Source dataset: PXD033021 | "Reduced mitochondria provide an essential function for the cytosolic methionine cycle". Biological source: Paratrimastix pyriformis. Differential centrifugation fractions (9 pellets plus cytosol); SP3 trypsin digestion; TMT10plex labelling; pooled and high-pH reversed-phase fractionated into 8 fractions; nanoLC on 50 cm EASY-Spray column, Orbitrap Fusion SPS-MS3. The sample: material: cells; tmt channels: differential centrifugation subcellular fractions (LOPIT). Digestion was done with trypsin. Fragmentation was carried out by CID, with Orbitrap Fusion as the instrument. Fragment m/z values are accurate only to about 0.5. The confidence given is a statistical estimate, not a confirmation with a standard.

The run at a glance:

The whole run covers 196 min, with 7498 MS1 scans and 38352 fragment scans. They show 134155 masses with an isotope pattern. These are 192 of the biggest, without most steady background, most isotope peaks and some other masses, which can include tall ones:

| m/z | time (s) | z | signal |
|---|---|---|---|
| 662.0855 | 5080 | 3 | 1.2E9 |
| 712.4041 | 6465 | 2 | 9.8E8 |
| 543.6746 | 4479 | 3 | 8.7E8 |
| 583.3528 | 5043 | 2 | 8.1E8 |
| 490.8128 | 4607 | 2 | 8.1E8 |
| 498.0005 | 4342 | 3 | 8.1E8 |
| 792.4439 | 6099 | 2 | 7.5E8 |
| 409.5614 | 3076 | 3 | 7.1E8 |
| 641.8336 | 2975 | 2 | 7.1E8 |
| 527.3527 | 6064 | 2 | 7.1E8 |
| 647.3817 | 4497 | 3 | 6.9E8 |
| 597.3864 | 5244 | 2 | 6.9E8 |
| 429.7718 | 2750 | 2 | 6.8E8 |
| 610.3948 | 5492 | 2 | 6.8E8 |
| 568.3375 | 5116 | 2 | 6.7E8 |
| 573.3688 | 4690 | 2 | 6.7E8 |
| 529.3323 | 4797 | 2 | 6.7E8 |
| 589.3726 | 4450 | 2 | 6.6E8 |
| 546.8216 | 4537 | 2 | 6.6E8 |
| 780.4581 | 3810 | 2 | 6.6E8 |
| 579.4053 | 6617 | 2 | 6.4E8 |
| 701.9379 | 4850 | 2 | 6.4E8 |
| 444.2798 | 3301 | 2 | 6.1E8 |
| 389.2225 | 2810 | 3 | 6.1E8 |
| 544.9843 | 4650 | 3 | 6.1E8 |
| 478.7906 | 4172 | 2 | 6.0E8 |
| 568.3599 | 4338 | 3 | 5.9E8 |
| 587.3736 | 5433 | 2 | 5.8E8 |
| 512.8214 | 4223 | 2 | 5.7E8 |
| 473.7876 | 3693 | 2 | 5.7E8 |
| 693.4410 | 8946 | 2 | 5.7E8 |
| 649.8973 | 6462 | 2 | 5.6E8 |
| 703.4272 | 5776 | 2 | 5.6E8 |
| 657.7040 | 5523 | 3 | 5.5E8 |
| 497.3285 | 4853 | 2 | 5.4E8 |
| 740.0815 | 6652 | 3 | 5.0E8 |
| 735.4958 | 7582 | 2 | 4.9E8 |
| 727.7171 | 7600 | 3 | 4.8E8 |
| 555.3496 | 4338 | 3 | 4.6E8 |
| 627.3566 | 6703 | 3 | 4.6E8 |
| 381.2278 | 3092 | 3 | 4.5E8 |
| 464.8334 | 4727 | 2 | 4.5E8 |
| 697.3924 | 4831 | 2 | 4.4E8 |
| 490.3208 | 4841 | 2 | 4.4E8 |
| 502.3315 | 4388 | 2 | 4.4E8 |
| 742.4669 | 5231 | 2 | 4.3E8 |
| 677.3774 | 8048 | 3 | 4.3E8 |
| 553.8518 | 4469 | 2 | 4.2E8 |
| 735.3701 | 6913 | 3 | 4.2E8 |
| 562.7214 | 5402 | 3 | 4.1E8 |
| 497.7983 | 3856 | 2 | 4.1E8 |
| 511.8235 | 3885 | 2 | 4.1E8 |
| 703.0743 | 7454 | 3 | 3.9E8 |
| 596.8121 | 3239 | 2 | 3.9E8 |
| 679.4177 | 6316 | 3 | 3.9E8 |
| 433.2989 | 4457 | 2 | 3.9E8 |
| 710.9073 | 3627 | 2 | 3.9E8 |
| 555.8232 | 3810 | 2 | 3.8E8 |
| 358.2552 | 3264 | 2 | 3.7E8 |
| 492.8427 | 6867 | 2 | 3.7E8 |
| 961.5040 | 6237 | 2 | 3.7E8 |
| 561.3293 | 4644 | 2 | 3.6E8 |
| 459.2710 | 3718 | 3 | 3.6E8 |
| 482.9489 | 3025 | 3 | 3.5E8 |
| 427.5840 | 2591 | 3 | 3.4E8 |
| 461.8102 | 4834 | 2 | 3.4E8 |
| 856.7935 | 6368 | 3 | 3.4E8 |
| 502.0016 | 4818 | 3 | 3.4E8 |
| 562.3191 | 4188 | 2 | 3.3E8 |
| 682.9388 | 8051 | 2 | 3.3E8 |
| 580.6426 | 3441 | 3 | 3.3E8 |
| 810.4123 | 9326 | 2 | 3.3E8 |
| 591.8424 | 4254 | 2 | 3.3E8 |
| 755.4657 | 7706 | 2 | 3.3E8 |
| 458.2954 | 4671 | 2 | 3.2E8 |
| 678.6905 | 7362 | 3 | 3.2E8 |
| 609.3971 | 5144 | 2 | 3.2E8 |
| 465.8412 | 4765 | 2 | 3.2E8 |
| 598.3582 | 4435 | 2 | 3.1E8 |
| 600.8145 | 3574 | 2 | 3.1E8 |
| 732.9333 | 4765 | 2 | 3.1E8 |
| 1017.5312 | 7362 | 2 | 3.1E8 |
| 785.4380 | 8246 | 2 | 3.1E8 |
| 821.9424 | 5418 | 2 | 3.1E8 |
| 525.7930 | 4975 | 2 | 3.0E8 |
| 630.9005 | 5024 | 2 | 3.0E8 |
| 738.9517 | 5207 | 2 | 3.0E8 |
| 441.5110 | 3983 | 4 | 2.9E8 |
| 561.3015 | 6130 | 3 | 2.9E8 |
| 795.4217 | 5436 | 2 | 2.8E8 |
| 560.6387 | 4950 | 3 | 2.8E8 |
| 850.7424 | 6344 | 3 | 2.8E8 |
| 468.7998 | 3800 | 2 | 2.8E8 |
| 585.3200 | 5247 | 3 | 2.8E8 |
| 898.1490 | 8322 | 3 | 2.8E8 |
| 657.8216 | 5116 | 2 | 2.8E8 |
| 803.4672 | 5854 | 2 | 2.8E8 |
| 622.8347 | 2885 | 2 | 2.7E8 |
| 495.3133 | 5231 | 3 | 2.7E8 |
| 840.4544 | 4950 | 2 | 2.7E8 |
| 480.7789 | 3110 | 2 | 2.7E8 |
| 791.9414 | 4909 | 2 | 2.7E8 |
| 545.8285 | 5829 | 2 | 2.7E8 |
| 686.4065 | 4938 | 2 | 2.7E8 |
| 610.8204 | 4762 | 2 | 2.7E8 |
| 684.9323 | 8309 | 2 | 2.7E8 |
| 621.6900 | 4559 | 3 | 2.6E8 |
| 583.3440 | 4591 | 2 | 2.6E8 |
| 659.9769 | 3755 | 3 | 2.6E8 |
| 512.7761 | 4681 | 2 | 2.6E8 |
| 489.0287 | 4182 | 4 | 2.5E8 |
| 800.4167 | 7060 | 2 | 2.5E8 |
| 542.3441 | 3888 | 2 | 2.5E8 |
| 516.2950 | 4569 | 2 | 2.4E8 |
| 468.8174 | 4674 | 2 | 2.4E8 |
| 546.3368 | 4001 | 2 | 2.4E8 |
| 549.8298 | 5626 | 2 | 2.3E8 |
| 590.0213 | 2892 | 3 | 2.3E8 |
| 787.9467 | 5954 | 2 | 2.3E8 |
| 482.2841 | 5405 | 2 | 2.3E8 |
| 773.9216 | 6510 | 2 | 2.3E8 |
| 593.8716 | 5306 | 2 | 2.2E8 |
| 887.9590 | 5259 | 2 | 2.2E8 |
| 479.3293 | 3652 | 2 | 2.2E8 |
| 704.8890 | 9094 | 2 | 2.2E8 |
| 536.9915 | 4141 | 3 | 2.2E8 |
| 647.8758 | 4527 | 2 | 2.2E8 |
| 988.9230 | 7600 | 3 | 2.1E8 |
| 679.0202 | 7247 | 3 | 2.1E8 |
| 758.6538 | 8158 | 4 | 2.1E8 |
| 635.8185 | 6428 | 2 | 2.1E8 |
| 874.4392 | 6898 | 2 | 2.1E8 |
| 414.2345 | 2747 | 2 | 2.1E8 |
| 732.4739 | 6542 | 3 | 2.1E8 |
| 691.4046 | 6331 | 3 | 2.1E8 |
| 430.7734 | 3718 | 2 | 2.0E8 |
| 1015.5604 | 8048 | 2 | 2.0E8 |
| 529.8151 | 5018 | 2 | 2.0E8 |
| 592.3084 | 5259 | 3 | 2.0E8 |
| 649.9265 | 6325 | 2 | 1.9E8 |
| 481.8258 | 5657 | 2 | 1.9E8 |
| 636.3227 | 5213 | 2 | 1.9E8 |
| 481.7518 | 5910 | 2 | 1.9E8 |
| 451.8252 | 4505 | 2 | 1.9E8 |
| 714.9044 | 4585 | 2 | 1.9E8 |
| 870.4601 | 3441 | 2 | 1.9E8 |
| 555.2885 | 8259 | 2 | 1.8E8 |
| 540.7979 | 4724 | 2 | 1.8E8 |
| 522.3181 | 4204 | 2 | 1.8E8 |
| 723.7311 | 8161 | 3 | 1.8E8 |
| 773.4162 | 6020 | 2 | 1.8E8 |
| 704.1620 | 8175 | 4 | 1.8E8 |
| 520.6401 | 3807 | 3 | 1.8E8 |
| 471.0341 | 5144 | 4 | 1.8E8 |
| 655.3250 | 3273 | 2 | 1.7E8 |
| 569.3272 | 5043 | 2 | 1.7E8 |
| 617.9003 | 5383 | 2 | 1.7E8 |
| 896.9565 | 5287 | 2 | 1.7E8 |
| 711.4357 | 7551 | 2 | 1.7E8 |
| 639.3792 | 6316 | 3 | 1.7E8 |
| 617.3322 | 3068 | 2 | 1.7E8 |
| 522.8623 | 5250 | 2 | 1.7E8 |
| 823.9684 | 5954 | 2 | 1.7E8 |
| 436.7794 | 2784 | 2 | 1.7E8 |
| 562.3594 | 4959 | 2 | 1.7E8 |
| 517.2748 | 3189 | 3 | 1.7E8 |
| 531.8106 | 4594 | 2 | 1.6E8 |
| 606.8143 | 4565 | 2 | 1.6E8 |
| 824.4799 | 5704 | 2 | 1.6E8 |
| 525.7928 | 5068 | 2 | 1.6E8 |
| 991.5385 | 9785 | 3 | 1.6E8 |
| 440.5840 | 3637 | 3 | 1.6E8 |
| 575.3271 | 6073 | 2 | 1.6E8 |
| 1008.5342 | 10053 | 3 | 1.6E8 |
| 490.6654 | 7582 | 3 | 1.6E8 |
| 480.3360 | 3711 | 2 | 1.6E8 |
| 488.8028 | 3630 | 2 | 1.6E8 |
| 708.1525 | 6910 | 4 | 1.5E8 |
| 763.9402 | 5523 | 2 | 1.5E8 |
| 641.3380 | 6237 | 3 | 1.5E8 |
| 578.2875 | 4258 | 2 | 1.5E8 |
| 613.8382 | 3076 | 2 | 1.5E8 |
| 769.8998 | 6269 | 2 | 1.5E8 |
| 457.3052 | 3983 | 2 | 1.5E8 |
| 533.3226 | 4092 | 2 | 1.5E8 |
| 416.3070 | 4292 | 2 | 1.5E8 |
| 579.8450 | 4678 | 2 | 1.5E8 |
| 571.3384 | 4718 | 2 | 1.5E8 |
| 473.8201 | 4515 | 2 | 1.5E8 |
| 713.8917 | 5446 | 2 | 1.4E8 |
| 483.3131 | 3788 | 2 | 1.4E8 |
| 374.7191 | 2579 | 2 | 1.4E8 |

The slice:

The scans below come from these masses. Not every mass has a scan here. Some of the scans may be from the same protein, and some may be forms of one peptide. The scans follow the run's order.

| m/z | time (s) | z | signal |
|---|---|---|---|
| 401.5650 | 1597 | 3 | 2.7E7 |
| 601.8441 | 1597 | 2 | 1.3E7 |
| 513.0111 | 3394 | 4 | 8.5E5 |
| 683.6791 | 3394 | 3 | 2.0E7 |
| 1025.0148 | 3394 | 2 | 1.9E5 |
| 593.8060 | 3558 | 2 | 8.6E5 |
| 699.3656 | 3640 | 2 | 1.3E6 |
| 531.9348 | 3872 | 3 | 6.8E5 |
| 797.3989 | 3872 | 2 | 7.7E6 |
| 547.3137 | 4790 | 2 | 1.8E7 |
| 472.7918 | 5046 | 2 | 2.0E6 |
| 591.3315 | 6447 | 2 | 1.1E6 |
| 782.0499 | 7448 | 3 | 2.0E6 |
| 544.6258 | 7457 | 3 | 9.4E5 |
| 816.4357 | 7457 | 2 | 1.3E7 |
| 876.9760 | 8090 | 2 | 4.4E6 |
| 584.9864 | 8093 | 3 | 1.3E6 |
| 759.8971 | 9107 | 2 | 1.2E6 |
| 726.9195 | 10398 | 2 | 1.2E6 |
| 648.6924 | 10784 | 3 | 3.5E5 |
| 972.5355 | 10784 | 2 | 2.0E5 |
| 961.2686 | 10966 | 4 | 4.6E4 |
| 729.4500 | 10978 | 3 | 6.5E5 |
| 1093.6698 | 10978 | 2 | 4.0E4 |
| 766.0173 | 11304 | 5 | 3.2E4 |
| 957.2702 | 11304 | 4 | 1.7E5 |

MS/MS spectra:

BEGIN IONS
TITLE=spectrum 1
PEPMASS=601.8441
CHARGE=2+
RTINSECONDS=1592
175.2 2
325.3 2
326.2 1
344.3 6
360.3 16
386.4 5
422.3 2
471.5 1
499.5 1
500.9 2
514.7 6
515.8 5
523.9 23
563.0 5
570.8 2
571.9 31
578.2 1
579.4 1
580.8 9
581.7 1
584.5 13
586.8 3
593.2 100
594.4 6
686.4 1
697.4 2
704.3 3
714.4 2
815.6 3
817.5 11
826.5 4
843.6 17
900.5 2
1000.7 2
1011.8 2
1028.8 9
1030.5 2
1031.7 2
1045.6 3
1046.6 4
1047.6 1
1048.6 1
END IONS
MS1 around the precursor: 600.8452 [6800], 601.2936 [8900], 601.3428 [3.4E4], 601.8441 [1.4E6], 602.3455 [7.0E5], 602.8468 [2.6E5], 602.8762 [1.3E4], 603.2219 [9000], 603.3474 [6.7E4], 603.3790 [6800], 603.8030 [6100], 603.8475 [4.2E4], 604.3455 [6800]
Fragment matches: 175.2 -> y1 +R, 360.3 -> y3 +GQ, 704.3 -> y6 +SQE, 817.5 -> y7 +L, 386.4 -> b1 +[+229.1629]-R, 714.4 -> b4 +LSQ, 843.6 -> b5 +E, 422.3 -> b5++, 1028.8 -> b7 +GQ, 826.5 -> b5-NH3, 815.6 -> a5, 1000.7 -> a7, 593.2 -> precursor-H2O++
Best match: [+229.1629]-RLSQEGQR, probability 99%
From: 40S ribosomal protein S19-1 (PAPYR_9405, A0ABQ8UC38)

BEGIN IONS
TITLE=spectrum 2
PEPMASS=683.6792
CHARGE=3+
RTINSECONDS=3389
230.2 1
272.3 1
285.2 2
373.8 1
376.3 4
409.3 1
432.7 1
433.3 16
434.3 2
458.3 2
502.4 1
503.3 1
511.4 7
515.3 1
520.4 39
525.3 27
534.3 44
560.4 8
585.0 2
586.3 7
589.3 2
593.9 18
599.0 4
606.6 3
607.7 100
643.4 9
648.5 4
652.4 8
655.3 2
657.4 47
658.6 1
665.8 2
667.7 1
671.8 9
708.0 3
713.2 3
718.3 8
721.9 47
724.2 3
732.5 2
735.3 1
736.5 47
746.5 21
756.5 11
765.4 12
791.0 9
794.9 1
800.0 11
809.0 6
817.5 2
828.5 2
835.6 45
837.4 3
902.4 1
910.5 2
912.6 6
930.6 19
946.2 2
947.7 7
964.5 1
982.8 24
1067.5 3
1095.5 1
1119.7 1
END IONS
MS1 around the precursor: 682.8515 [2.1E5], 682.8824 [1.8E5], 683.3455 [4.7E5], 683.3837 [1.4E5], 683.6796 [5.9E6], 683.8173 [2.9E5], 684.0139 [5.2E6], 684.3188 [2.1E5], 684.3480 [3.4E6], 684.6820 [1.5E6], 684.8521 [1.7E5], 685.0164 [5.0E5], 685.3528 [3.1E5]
Fragment matches: 376.3 -> y1 +K[+229.1629], 433.3 -> y2 +G, 520.4 -> y3 +S, 736.5 -> y5 +ES, 835.6 -> y6 +V, 982.8 -> y7 +F, 560.4 -> y8++ +H, 652.4 -> y10++ +PS, 586.3 -> b4, 746.5 -> b5 +C[+57.0215], 930.6 -> b7 +PS, 1067.5 -> b8 +H, 534.3 -> b8++, 657.4 -> b10++ +FV, 721.9 -> b11++ +E, 765.4 -> b12++ +S, 809.0 -> b13++ +S, 837.4 -> b14++ +G, 643.4 -> y10-H2O++, 912.6 -> b7-H2O, 599.0 -> b9-H2O++, 648.5 -> b10-H2O++, 713.2 -> b11-H2O++, 756.5 -> b12-H2O++, 800.0 -> b13-H2O++, 828.5 -> b14-H2O++, 607.7 -> b9++ or y4, 718.3 -> a5 or y5-H2O, 434.3 -> y2 13C
Best match: [+229.1629]-NNGAC[+57.0215]PSHFVESSGK[+229.1629], probability 99%
From: 40S ribosomal protein S19-1 (PAPYR_9405, A0ABQ8UC38)

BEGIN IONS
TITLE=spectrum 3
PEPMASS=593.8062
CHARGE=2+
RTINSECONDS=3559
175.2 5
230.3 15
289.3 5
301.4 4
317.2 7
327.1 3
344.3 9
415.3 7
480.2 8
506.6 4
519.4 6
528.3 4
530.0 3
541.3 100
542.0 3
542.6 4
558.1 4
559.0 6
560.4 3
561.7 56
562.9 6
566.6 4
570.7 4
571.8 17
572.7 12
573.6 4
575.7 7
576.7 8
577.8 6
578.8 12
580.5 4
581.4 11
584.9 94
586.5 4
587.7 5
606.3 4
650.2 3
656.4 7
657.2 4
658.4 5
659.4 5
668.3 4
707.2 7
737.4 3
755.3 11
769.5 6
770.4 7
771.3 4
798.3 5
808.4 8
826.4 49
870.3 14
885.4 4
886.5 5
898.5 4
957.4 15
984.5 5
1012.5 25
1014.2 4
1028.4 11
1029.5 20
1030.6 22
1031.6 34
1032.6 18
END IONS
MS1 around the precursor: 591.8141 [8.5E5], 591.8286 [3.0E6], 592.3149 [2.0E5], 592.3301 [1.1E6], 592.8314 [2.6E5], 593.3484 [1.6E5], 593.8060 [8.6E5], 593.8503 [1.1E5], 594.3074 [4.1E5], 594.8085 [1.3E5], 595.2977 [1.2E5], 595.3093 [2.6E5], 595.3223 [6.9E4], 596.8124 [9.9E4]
Fragment matches: 175.2 -> y1 +R, 606.3 -> y5, 707.2 -> y6 +T, 870.3 -> y7 +Y, 317.2 -> b1 +[+229.1629]-S, 480.2 -> b2 +Y, 581.4 -> b3 +T, 668.3 -> b4 +S, 755.3 -> b5 +S, 826.4 -> b6 +A, 1012.5 -> b7 +W, 650.2 -> b4-H2O, 737.4 -> b5-H2O, 808.4 -> b6-H2O, 289.3 -> a1, 584.9 -> precursor-H2O++
Best match: [+229.1629]-SYTSSAWR, probability 99%
From: RING-type domain-containing protein (PAPYR_8103, A0ABQ8UDV8)

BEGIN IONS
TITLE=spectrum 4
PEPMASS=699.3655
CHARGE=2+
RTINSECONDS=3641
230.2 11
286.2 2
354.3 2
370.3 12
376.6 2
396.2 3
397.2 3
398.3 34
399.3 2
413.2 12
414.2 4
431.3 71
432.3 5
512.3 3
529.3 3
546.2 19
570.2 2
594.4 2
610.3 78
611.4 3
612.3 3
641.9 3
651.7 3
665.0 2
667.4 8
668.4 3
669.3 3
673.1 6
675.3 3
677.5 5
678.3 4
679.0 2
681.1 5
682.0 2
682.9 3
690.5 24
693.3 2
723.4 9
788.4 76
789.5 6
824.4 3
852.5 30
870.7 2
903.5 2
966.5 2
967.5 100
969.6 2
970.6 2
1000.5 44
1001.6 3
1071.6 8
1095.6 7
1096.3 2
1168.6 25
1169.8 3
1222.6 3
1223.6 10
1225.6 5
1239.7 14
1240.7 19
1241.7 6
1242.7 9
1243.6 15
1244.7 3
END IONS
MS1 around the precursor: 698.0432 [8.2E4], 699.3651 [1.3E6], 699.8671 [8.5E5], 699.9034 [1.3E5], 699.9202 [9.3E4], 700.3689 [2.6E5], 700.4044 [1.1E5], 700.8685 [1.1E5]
Fragment matches: 431.3 -> y3 +QQR, 546.2 -> y4 +D, 675.3 -> y5 +E, 788.4 -> y6 +L, 903.5 -> y7 +D, 1000.5 -> y8 +P, 1071.6 -> y9 +A, 398.3 -> b2 +[+229.1629]-PA, 610.3 -> b4 +PD, 723.4 -> b5 +L, 852.5 -> b6 +E, 967.5 -> b7 +D, 1095.6 -> b8 +Q, 1223.6 -> b9 +Q, 286.2 -> y2-NH3, 413.2 -> y3-H2O, 529.3 -> y4-NH3, 370.3 -> a2, 690.5 -> precursor-H2O++, 399.3 -> b2 13C, 432.3 -> y3 13C, 611.4 -> b4 13C, 789.5 -> y6 13C, 1001.6 -> y8 13C
Best match: [+229.1629]-PAPDLEDQQR, probability 99%
From: LicD/FKTN/FKRP nucleotidyltransferase domain-containing protein (PAPYR_8571, A0ABQ8UG19)

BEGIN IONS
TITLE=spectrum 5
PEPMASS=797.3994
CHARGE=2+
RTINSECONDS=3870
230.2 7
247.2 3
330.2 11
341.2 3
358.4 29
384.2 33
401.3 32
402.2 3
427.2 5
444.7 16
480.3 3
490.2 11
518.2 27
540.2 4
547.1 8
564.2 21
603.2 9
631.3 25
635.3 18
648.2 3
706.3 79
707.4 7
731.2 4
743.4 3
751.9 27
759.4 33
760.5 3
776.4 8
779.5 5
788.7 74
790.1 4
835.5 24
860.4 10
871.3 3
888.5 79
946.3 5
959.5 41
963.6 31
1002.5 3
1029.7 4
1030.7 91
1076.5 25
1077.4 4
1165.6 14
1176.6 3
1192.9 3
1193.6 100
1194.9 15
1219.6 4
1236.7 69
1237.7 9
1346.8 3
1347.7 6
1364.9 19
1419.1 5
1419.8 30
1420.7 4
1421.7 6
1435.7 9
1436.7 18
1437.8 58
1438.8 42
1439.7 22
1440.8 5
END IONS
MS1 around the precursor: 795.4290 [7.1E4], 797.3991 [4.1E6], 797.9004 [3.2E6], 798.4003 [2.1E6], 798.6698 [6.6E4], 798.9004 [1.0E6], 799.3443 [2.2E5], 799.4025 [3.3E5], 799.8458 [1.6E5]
Fragment matches: 401.3 -> y3 +PER, 564.2 -> y4 +Y, 635.3 -> y5 +A, 706.3 -> y6 +A, 835.5 -> y7 +E, 963.6 -> y8 +Q, 1076.5 -> y9 +L, 1236.7 -> y10 +C[+57.0215], 358.4 -> b1 +[+229.1629]-Q, 518.2 -> b2 +C[+57.0215], 631.3 -> b3 +L, 759.4 -> b4 +Q, 888.5 -> b5 +E, 959.5 -> b6 +A, 1030.7 -> b7 +A, 1193.6 -> b8 +Y, 1419.8 -> b10 +PE, 384.2 -> y3-NH3, 1219.6 -> y10-NH3, 1176.6 -> b8-NH3, 330.2 -> a1, 490.2 -> a2, 603.2 -> a3, 860.4 -> a5, 1002.5 -> a7, 1165.6 -> a8, 788.7 -> precursor-H2O++, 402.2 -> y3 13C, 707.4 -> y6 13C, 760.5 -> b4 13C, 1077.4 -> y9 13C, 1237.7 -> y10 13C, 1420.7 -> b10 13C
Best match: [+229.1629]-QC[+57.0215]LQEAAYPER, probability 99%
From: RING-type domain-containing protein (PAPYR_8103, A0ABQ8UDV8)

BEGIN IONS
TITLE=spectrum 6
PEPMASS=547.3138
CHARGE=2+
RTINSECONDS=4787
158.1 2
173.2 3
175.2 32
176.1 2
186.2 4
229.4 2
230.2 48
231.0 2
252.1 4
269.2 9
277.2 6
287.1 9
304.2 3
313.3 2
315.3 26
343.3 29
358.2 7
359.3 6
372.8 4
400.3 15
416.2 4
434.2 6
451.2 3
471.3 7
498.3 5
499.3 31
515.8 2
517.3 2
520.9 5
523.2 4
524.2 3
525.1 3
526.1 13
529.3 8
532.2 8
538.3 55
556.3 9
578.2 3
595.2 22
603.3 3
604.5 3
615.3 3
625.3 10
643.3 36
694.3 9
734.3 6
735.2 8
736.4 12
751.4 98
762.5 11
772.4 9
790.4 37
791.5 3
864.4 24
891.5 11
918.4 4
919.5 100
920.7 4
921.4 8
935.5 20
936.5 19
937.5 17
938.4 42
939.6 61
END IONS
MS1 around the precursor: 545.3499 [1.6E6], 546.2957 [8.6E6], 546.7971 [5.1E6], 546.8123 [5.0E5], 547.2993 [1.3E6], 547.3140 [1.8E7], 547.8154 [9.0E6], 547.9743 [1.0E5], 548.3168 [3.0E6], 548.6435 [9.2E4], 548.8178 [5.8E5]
Fragment matches: 175.2 -> y1 +R, 304.2 -> y2 +Q[+0.9840], 451.2 -> y3 +F, 595.2 -> y5 +GS, 694.3 -> y6 +V, 751.4 -> y7 +G, 343.3 -> b1 +[+229.1629]-I, 400.3 -> b2 +G, 499.3 -> b3 +V, 556.3 -> b4 +G, 643.3 -> b5 +S, 790.4 -> b6 +F, 919.5 -> b7 +Q[+0.9840], 158.1 -> y1-NH3, 287.1 -> y2-NH3, 434.2 -> y3-NH3, 578.2 -> y5-NH3, 734.3 -> y7-NH3, 625.3 -> b5-H2O, 772.4 -> b6-H2O, 315.3 -> a1, 471.3 -> a3, 762.5 -> a6, 891.5 -> a7, 791.5 -> b6 13C, 920.7 -> b7 13C
Best match: [+229.1629]-IGVGSFQ[+0.9840]R, probability 99%
From: 40S ribosomal protein S19-1 (PAPYR_9405, A0ABQ8UC38)

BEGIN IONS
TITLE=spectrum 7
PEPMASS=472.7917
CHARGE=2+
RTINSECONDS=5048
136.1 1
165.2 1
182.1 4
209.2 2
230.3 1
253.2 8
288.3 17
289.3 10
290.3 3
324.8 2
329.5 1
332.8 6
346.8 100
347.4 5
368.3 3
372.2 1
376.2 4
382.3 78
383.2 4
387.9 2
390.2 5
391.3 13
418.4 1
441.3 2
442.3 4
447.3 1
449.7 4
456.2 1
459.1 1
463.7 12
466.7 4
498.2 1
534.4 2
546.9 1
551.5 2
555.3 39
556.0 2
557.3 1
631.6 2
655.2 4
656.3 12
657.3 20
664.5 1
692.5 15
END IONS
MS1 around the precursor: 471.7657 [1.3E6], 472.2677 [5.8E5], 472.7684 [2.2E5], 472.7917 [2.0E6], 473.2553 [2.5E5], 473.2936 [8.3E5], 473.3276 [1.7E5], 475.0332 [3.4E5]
Fragment matches: nothing assigned
Best match: none found

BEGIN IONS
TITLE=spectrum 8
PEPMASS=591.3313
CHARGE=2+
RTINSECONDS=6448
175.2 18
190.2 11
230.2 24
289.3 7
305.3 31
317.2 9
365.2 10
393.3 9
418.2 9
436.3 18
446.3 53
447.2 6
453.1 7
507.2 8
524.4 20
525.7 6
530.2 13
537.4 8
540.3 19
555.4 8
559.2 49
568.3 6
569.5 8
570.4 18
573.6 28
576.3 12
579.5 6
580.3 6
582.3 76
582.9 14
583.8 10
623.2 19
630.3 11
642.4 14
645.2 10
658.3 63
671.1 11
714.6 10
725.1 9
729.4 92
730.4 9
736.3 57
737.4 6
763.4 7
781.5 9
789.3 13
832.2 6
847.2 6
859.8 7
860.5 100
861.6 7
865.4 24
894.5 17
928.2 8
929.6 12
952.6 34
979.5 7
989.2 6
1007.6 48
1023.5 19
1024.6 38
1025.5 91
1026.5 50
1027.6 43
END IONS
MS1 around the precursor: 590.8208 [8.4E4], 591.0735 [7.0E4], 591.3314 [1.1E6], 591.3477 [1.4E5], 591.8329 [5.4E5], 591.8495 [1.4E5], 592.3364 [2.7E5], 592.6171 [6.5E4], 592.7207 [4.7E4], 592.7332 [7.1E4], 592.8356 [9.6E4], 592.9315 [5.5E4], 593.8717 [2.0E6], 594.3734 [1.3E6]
Fragment matches: 175.2 -> y1 +R, 453.1 -> y3 +MF, 524.4 -> y4 +A, 623.2 -> y5 +V, 736.3 -> y6 +L, 865.4 -> y7 +E, 317.2 -> b1 +[+229.1629]-S, 446.3 -> b2 +E, 559.2 -> b3 +L, 658.3 -> b4 +V, 729.4 -> b5 +A, 860.5 -> b6 +M, 1007.6 -> b7 +F, 507.2 -> y4-NH3, 289.3 -> a1, 418.2 -> a2, 979.5 -> a7, 582.3 -> precursor-H2O++, 447.2 -> b2 13C, 730.4 -> b5 13C, 737.4 -> y6 13C, 861.6 -> b6 13C
Best match: [+229.1629]-SELVAMFR, probability 99%
From: RING-type domain-containing protein (PAPYR_8103, A0ABQ8UDV8)

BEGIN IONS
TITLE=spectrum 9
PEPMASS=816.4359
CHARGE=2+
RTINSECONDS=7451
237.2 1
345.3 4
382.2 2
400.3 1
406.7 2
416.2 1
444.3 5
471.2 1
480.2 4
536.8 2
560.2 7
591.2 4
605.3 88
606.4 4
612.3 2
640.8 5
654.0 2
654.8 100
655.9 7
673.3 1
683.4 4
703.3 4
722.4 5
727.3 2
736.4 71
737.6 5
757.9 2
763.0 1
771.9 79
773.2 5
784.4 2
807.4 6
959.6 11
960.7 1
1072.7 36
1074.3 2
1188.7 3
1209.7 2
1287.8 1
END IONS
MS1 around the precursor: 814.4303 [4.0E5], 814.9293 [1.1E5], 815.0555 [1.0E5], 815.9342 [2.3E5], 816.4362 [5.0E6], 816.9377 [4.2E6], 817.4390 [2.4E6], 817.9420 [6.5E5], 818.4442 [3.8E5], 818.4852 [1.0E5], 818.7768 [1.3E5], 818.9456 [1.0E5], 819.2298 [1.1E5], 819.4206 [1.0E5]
Fragment matches: 560.2 -> y5, 1188.7 -> y11, 345.3 -> b1 +[+229.1629]-D, 444.3 -> b2 +V, 612.3 -> b4 +PA, 683.4 -> b5 +A, 959.6 -> b7 +EF, 1072.7 -> b8 +I, 1209.7 -> b9 +H, 605.3 -> b9++, 654.8 -> b10++ +V, 736.4 -> b11++ +Y, 771.9 -> b12++ +A, 807.4 -> precursor-H2O++, 960.7 -> b7 13C
Best match: [+229.1629]-DVPAAEFIHVYAA, probability 99%
From: 40S ribosomal protein S19-1 (PAPYR_9405, A0ABQ8UC38)

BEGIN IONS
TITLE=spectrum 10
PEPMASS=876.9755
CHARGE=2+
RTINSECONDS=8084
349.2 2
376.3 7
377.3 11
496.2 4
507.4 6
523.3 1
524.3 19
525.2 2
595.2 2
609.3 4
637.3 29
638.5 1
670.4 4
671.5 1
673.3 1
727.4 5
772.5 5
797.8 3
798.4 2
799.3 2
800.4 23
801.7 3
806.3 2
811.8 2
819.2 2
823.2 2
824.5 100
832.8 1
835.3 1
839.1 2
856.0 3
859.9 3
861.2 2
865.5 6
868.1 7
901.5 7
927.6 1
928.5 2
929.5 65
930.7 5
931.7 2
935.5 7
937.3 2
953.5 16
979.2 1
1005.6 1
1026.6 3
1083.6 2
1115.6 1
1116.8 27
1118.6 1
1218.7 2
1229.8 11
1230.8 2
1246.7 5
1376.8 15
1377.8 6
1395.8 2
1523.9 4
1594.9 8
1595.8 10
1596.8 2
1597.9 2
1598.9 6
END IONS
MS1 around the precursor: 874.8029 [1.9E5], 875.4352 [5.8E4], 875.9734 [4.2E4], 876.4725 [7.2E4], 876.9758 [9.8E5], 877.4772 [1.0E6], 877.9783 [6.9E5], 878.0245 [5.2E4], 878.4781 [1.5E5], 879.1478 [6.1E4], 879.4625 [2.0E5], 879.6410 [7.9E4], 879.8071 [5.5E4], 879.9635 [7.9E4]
Fragment matches: 376.3 -> y1 +K[+229.1629], 507.4 -> y2 +M, 670.4 -> y3 +Y, 727.4 -> y4 +G, 824.5 -> y5 +P, 953.5 -> y6 +E, 1116.8 -> y7 +Y, 1229.8 -> y8 +L, 1376.8 -> y9 +F, 377.3 -> b1 +[+229.1629]-F, 524.3 -> b2 +F, 637.3 -> b3 +L, 800.4 -> b4 +Y, 929.5 -> b5 +E, 1026.6 -> b6 +P, 1083.6 -> b7 +G, 1246.7 -> b8 +Y, 1377.8 -> b9 +M, 935.5 -> y6-H2O, 349.2 -> a1, 496.2 -> a2, 772.5 -> a4, 901.5 -> a5, 1218.7 -> a8, 868.1 -> precursor-H2O++, 525.2 -> b2 13C, 638.5 -> b3 13C, 671.5 -> y3 13C, 1230.8 -> y8 13C
Best match: [+229.1629]-FFLYEPGYMK[+229.1629], probability 99%
From: 7-dehydrocholesterol reductase (PAPYR_4386, A0ABQ8UK92)

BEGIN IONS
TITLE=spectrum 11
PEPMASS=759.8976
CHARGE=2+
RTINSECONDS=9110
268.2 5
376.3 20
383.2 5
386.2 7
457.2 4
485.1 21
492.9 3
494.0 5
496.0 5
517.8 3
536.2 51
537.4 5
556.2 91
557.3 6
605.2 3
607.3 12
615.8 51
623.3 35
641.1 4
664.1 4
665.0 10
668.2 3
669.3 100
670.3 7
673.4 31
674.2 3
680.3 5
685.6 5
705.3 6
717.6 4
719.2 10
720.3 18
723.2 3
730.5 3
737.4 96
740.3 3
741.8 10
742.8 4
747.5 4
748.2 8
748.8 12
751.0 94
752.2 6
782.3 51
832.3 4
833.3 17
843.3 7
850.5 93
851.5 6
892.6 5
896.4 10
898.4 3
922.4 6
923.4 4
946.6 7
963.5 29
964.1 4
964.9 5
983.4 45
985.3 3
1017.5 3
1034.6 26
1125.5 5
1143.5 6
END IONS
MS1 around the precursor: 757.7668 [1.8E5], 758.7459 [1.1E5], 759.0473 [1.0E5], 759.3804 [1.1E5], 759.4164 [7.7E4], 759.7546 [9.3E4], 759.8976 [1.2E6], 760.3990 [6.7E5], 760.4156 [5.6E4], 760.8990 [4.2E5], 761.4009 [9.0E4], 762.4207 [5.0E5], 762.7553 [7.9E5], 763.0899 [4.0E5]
Fragment matches: 376.3 -> y1 +K[+229.1629], 536.2 -> y2 +C[+57.0215], 623.3 -> y3 +S, 737.4 -> y4 +N, 850.5 -> y5 +L, 963.5 -> y6 +L, 1034.6 -> y7 +A, 517.8 -> y7++, 615.8 -> y9++ +PV, 673.4 -> y10++ +D, 386.2 -> b3 +[+42.0106]-MDP, 485.1 -> b4 +V, 556.2 -> b5 +A, 669.3 -> b6 +L, 782.3 -> b7 +L, 896.4 -> b8 +N, 983.4 -> b9 +S, 1143.5 -> b10 +C[+57.0215], 720.3 -> y4-NH3, 832.3 -> y5-H2O, 833.3 -> y5-NH3, 946.6 -> y6-NH3, 1017.5 -> y7-NH3, 1125.5 -> b10-H2O, 457.2 -> a4, 607.3 -> y9-H2O++ or y9-NH3++, 751.0 -> precursor-H2O++, 537.4 -> y2 13C, 557.3 -> b5 13C, 670.3 -> b6 13C, 851.5 -> y5 13C
Best match: [+42.0106]-MDPVALLNSC[+57.0215]K[+229.1629], probability 99%
From: CoA-binding domain protein (PAPYR_3934, A0ABQ8UM43)

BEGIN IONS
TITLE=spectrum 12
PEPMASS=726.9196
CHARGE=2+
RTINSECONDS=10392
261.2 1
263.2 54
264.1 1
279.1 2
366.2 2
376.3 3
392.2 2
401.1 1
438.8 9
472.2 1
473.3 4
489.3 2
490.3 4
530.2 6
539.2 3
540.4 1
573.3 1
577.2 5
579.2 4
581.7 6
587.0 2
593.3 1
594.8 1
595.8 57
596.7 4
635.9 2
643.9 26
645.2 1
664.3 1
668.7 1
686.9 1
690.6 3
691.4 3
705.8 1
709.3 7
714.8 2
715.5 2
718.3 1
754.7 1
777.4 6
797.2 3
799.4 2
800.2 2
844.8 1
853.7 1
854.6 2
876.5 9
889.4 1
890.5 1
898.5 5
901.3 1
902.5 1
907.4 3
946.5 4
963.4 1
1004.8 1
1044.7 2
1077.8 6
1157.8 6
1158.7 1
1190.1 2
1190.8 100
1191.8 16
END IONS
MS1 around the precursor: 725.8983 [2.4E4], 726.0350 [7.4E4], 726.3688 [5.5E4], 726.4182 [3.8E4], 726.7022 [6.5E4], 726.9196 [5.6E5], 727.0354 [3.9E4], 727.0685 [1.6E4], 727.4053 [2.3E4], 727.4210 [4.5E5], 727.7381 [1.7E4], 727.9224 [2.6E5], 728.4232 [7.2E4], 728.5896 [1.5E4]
Fragment matches: 263.2 -> y2 +PF, 376.3 -> y3 +I, 490.3 -> y4 +N, 577.2 -> y5 +S, 777.4 -> b5, 876.5 -> b6 +V, 1077.8 -> b8 +SN, 1190.8 -> b9 +I, 473.3 -> y4-NH3, 1191.8 -> b9 13C
Best match: [+229.1629]-LYSALVSNIPF, probability 99%
From: RING-type domain-containing protein (PAPYR_8103, A0ABQ8UDV8)

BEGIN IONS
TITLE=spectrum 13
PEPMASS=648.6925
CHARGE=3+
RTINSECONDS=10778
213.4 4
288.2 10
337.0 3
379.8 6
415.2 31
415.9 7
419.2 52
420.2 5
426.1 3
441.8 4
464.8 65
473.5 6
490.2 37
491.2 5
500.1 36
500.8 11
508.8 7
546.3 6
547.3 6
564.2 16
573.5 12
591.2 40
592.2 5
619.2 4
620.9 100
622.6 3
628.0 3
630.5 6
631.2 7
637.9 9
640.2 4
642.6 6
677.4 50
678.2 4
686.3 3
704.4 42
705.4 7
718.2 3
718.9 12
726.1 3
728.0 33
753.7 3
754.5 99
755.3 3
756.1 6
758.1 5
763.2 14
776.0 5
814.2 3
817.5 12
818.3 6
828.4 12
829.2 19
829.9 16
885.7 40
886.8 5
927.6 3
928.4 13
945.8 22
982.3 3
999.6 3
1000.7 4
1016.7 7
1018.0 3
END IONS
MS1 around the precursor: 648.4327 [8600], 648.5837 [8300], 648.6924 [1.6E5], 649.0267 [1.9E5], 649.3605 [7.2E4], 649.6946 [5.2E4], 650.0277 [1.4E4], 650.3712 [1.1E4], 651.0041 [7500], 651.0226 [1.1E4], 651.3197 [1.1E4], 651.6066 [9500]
Fragment matches: 288.2 -> y2 +LR, 419.2 -> y3 +M, 490.2 -> y4 +A, 591.2 -> y5 +T, 704.4 -> y6 +L, 817.5 -> y7 +L, 1016.7 -> y9 +AQ, 508.8 -> y9++, 546.3 -> b3 +[+229.1629]-MAN, 928.4 -> b7, 500.1 -> b8++ +A, 564.2 -> b9++ +Q, 620.9 -> b10++ +L, 677.4 -> b11++ +L, 728.0 -> b12++ +T, 763.2 -> b13++ +A, 885.7 -> b15++ +ML, 927.6 -> y8-H2O, 718.9 -> b12-H2O++, 754.5 -> b13-H2O++, 829.2 -> b14++ or b6, 420.2 -> y3 13C, 592.2 -> y5 13C, 705.4 -> y6 13C, 818.3 -> y7 13C
Best match: [+229.1629]-MANPDAVAQLLTAMLR, probability 99%
From: RING-type domain-containing protein (PAPYR_8103, A0ABQ8UDV8)

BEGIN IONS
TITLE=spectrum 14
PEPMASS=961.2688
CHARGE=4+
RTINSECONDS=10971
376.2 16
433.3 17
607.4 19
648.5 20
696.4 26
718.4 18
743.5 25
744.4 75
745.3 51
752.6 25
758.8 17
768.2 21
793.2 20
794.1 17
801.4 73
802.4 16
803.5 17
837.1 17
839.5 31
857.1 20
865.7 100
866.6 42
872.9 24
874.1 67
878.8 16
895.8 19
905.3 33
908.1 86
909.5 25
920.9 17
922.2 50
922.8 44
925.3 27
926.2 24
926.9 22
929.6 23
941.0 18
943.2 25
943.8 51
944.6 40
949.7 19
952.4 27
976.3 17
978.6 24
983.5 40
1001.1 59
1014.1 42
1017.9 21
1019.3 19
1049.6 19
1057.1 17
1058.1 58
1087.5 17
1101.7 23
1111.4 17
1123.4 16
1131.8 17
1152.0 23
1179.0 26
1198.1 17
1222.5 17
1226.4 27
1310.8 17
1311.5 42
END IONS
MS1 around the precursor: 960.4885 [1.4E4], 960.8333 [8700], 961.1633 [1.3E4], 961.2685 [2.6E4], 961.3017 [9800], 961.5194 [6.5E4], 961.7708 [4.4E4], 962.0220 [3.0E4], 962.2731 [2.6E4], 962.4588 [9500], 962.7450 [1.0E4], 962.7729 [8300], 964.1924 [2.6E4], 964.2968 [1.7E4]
Fragment matches: 744.4 -> y11++, 865.7 -> y13++ +EL, 922.2 -> y14++ +L, 978.6 -> y15++ +L, 1014.1 -> y16++ +A, 1049.6 -> y17++ +A, 1310.8 -> y22++, 1222.5 -> b9, 943.8 -> b16++, 1057.1 -> b18++ or y27+++
Best match: [+229.1629]-LIAM[+15.9949]DDGTC[+57.0215]PALQLAALLELPDFAK[+229.1629]DPEALR, probability 90%
From: RING-type domain-containing protein (PAPYR_8103, A0ABQ8UDV8)

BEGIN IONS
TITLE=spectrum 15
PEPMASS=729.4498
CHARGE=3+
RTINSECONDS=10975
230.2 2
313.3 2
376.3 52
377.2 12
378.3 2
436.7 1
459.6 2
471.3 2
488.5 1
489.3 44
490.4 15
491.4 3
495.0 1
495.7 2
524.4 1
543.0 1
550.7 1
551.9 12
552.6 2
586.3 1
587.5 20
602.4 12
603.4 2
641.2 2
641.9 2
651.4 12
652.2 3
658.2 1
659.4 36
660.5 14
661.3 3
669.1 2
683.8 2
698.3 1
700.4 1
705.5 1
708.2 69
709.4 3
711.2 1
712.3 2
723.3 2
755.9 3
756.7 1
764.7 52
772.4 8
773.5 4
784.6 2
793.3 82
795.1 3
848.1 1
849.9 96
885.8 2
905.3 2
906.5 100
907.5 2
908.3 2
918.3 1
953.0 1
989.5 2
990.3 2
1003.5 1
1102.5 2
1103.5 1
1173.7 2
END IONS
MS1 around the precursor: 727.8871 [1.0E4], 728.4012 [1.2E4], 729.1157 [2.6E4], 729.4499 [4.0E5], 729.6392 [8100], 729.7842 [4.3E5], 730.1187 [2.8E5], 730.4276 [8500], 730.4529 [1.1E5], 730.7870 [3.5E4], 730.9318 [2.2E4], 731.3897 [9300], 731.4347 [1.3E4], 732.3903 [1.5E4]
Fragment matches: 376.3 -> y1 +K[+229.1629], 489.3 -> y2 +I, 602.4 -> y3 +L, 659.4 -> y4 +G, 989.5 -> b7, 551.9 -> b8++ +L, 1173.7 -> b9 +A, 587.5 -> b9++, 651.4 -> b10++ +Q, 708.2 -> b11++ +L, 764.7 -> b12++ +L, 793.3 -> b13++ +G, 849.9 -> b14++ +L, 906.5 -> b15++ +I, 603.4 -> y3 13C, 660.5 -> y4 13C
Best match: [+229.1629]-FLANNEALAQLLGLIK[+229.1629], probability 99%
From: RING-type domain-containing protein (PAPYR_8103, A0ABQ8UDV8)

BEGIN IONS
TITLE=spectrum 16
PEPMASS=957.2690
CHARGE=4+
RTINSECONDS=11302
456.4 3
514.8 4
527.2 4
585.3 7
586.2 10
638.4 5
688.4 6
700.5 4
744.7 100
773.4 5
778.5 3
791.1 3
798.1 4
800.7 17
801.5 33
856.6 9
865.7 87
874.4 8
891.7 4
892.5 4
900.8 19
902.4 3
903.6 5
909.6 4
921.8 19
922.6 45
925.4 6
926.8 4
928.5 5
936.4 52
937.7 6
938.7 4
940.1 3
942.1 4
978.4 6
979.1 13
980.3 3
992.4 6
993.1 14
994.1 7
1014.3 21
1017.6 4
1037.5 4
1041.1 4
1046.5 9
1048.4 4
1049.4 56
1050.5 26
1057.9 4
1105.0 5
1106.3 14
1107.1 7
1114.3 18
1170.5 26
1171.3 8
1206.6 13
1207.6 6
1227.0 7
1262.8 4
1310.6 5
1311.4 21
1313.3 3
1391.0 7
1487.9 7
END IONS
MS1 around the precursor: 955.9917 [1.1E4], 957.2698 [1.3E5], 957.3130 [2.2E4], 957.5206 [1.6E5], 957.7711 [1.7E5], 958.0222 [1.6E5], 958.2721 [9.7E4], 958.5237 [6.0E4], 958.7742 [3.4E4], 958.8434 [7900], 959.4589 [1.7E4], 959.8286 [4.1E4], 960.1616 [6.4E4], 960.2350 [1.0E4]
Compared with scan 14, this peptide measures about 16.00 Da lighter. The peaks in common include that scan's y13++ and y16++. Moved by the same mass: that scan's b9 to 1206.6.
Fragment matches: 585.3 -> y5, 700.5 -> y6 +D, 865.7 -> y13++, 1014.3 -> y16++ +ALL, 1106.3 -> y18++ +LA, 1227.0 -> y20++ +LQ, 874.4 -> y22+++ +PA, 456.4 -> b2 +[+229.1629]-LI, 527.2 -> b3 +A, 773.4 -> b5 +MD, 1046.5 -> b8 +DGT, 1206.6 -> b9 +C[+57.0215], 900.8 -> b15++, 936.4 -> b16++ +A, 744.7 -> y11++ or b12++, 921.8 -> y23-H2O+++ or y14++, 1049.4 -> b18++ or y17++, 1170.5 -> y19++ or b20++, 1207.6 -> b9 13C
Best match: [+229.1629]-LIAMDDGTC[+57.0215]PALQLAALLELPDFAK[+229.1629]DPEALR, probability 99%
From: RING-type domain-containing protein (PAPYR_8103, A0ABQ8UDV8)

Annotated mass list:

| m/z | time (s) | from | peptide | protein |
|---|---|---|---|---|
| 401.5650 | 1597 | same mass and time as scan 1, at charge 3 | [+229.1629]-RLSQEGQR | 40S ribosomal protein S19-1 (A0ABQ8UC38) |
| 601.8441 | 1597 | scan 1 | [+229.1629]-RLSQEGQR | 40S ribosomal protein S19-1 (A0ABQ8UC38) |
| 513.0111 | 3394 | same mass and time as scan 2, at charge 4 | [+229.1629]-NNGAC[+57.0215]PSHFVESSGK[+229.1629] | 40S ribosomal protein S19-1 (A0ABQ8UC38) |
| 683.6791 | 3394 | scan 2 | [+229.1629]-NNGAC[+57.0215]PSHFVESSGK[+229.1629] | 40S ribosomal protein S19-1 (A0ABQ8UC38) |
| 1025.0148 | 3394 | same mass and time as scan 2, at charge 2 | [+229.1629]-NNGAC[+57.0215]PSHFVESSGK[+229.1629] | 40S ribosomal protein S19-1 (A0ABQ8UC38) |
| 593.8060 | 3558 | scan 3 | [+229.1629]-SYTSSAWR | RING-type domain-containing protein (A0ABQ8UDV8) |
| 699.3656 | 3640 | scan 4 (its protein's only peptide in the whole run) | [+229.1629]-PAPDLEDQQR | LicD/FKTN/FKRP nucleotidyltransferase domain-containing protein (A0ABQ8UG19) (rests on one peptide) |
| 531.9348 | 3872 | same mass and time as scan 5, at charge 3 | [+229.1629]-QC[+57.0215]LQEAAYPER | RING-type domain-containing protein (A0ABQ8UDV8) |
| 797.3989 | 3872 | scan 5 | [+229.1629]-QC[+57.0215]LQEAAYPER | RING-type domain-containing protein (A0ABQ8UDV8) |
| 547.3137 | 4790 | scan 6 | [+229.1629]-IGVGSFQ[+0.9840]R | 40S ribosomal protein S19-1 (A0ABQ8UC38) |
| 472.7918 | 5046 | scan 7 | unlabelled | - |
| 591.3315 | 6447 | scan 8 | [+229.1629]-SELVAMFR | RING-type domain-containing protein (A0ABQ8UDV8) |
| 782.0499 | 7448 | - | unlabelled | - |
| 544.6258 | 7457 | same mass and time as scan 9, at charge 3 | [+229.1629]-DVPAAEFIHVYAA | 40S ribosomal protein S19-1 (A0ABQ8UC38) |
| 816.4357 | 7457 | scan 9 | [+229.1629]-DVPAAEFIHVYAA | 40S ribosomal protein S19-1 (A0ABQ8UC38) |
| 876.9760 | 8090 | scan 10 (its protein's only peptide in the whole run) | [+229.1629]-FFLYEPGYMK[+229.1629] | 7-dehydrocholesterol reductase (A0ABQ8UK92) (rests on one peptide) |
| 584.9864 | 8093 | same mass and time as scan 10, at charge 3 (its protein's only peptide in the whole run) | [+229.1629]-FFLYEPGYMK[+229.1629] | 7-dehydrocholesterol reductase (A0ABQ8UK92) (rests on one peptide) |
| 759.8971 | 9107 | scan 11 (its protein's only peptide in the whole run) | [+42.0106]-MDPVALLNSC[+57.0215]K[+229.1629] | CoA-binding domain protein (A0ABQ8UM43) (rests on one peptide) |
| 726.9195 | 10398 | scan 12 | [+229.1629]-LYSALVSNIPF | RING-type domain-containing protein (A0ABQ8UDV8) |
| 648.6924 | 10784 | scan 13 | [+229.1629]-MANPDAVAQLLTAMLR | RING-type domain-containing protein (A0ABQ8UDV8) |
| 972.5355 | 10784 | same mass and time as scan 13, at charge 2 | [+229.1629]-MANPDAVAQLLTAMLR | RING-type domain-containing protein (A0ABQ8UDV8) |
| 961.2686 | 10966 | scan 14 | [+229.1629]-LIAM[+15.9949]DDGTC[+57.0215]PALQLAALLELPDFAK[+229.1629]DPEALR | RING-type domain-containing protein (A0ABQ8UDV8) |
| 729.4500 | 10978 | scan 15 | [+229.1629]-FLANNEALAQLLGLIK[+229.1629] | RING-type domain-containing protein (A0ABQ8UDV8) |
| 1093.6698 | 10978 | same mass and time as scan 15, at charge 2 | [+229.1629]-FLANNEALAQLLGLIK[+229.1629] | RING-type domain-containing protein (A0ABQ8UDV8) |
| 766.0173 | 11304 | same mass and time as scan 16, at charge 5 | [+229.1629]-LIAMDDGTC[+57.0215]PALQLAALLELPDFAK[+229.1629]DPEALR | RING-type domain-containing protein (A0ABQ8UDV8) |
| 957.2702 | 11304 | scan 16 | [+229.1629]-LIAMDDGTC[+57.0215]PALQLAALLELPDFAK[+229.1629]DPEALR | RING-type domain-containing protein (A0ABQ8UDV8) |

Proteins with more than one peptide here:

- Scans 1, 2, 6 and 9: 4 peptides of 40S ribosomal protein S19-1 (PAPYR_9405, A0ABQ8UC38). These scans cover residues 18-30, 80-87, 94-108 and 131-138 of its 182 residues.
- Scans 3, 5, 8, 12, 13, 14, 15 and 16: 7 peptides of RING-type domain-containing protein (PAPYR_8103, A0ABQ8UDV8). These scans cover residues 279-309, 424-439, 453-479, 490-497, 502-509 and 550-560 of its 580 residues.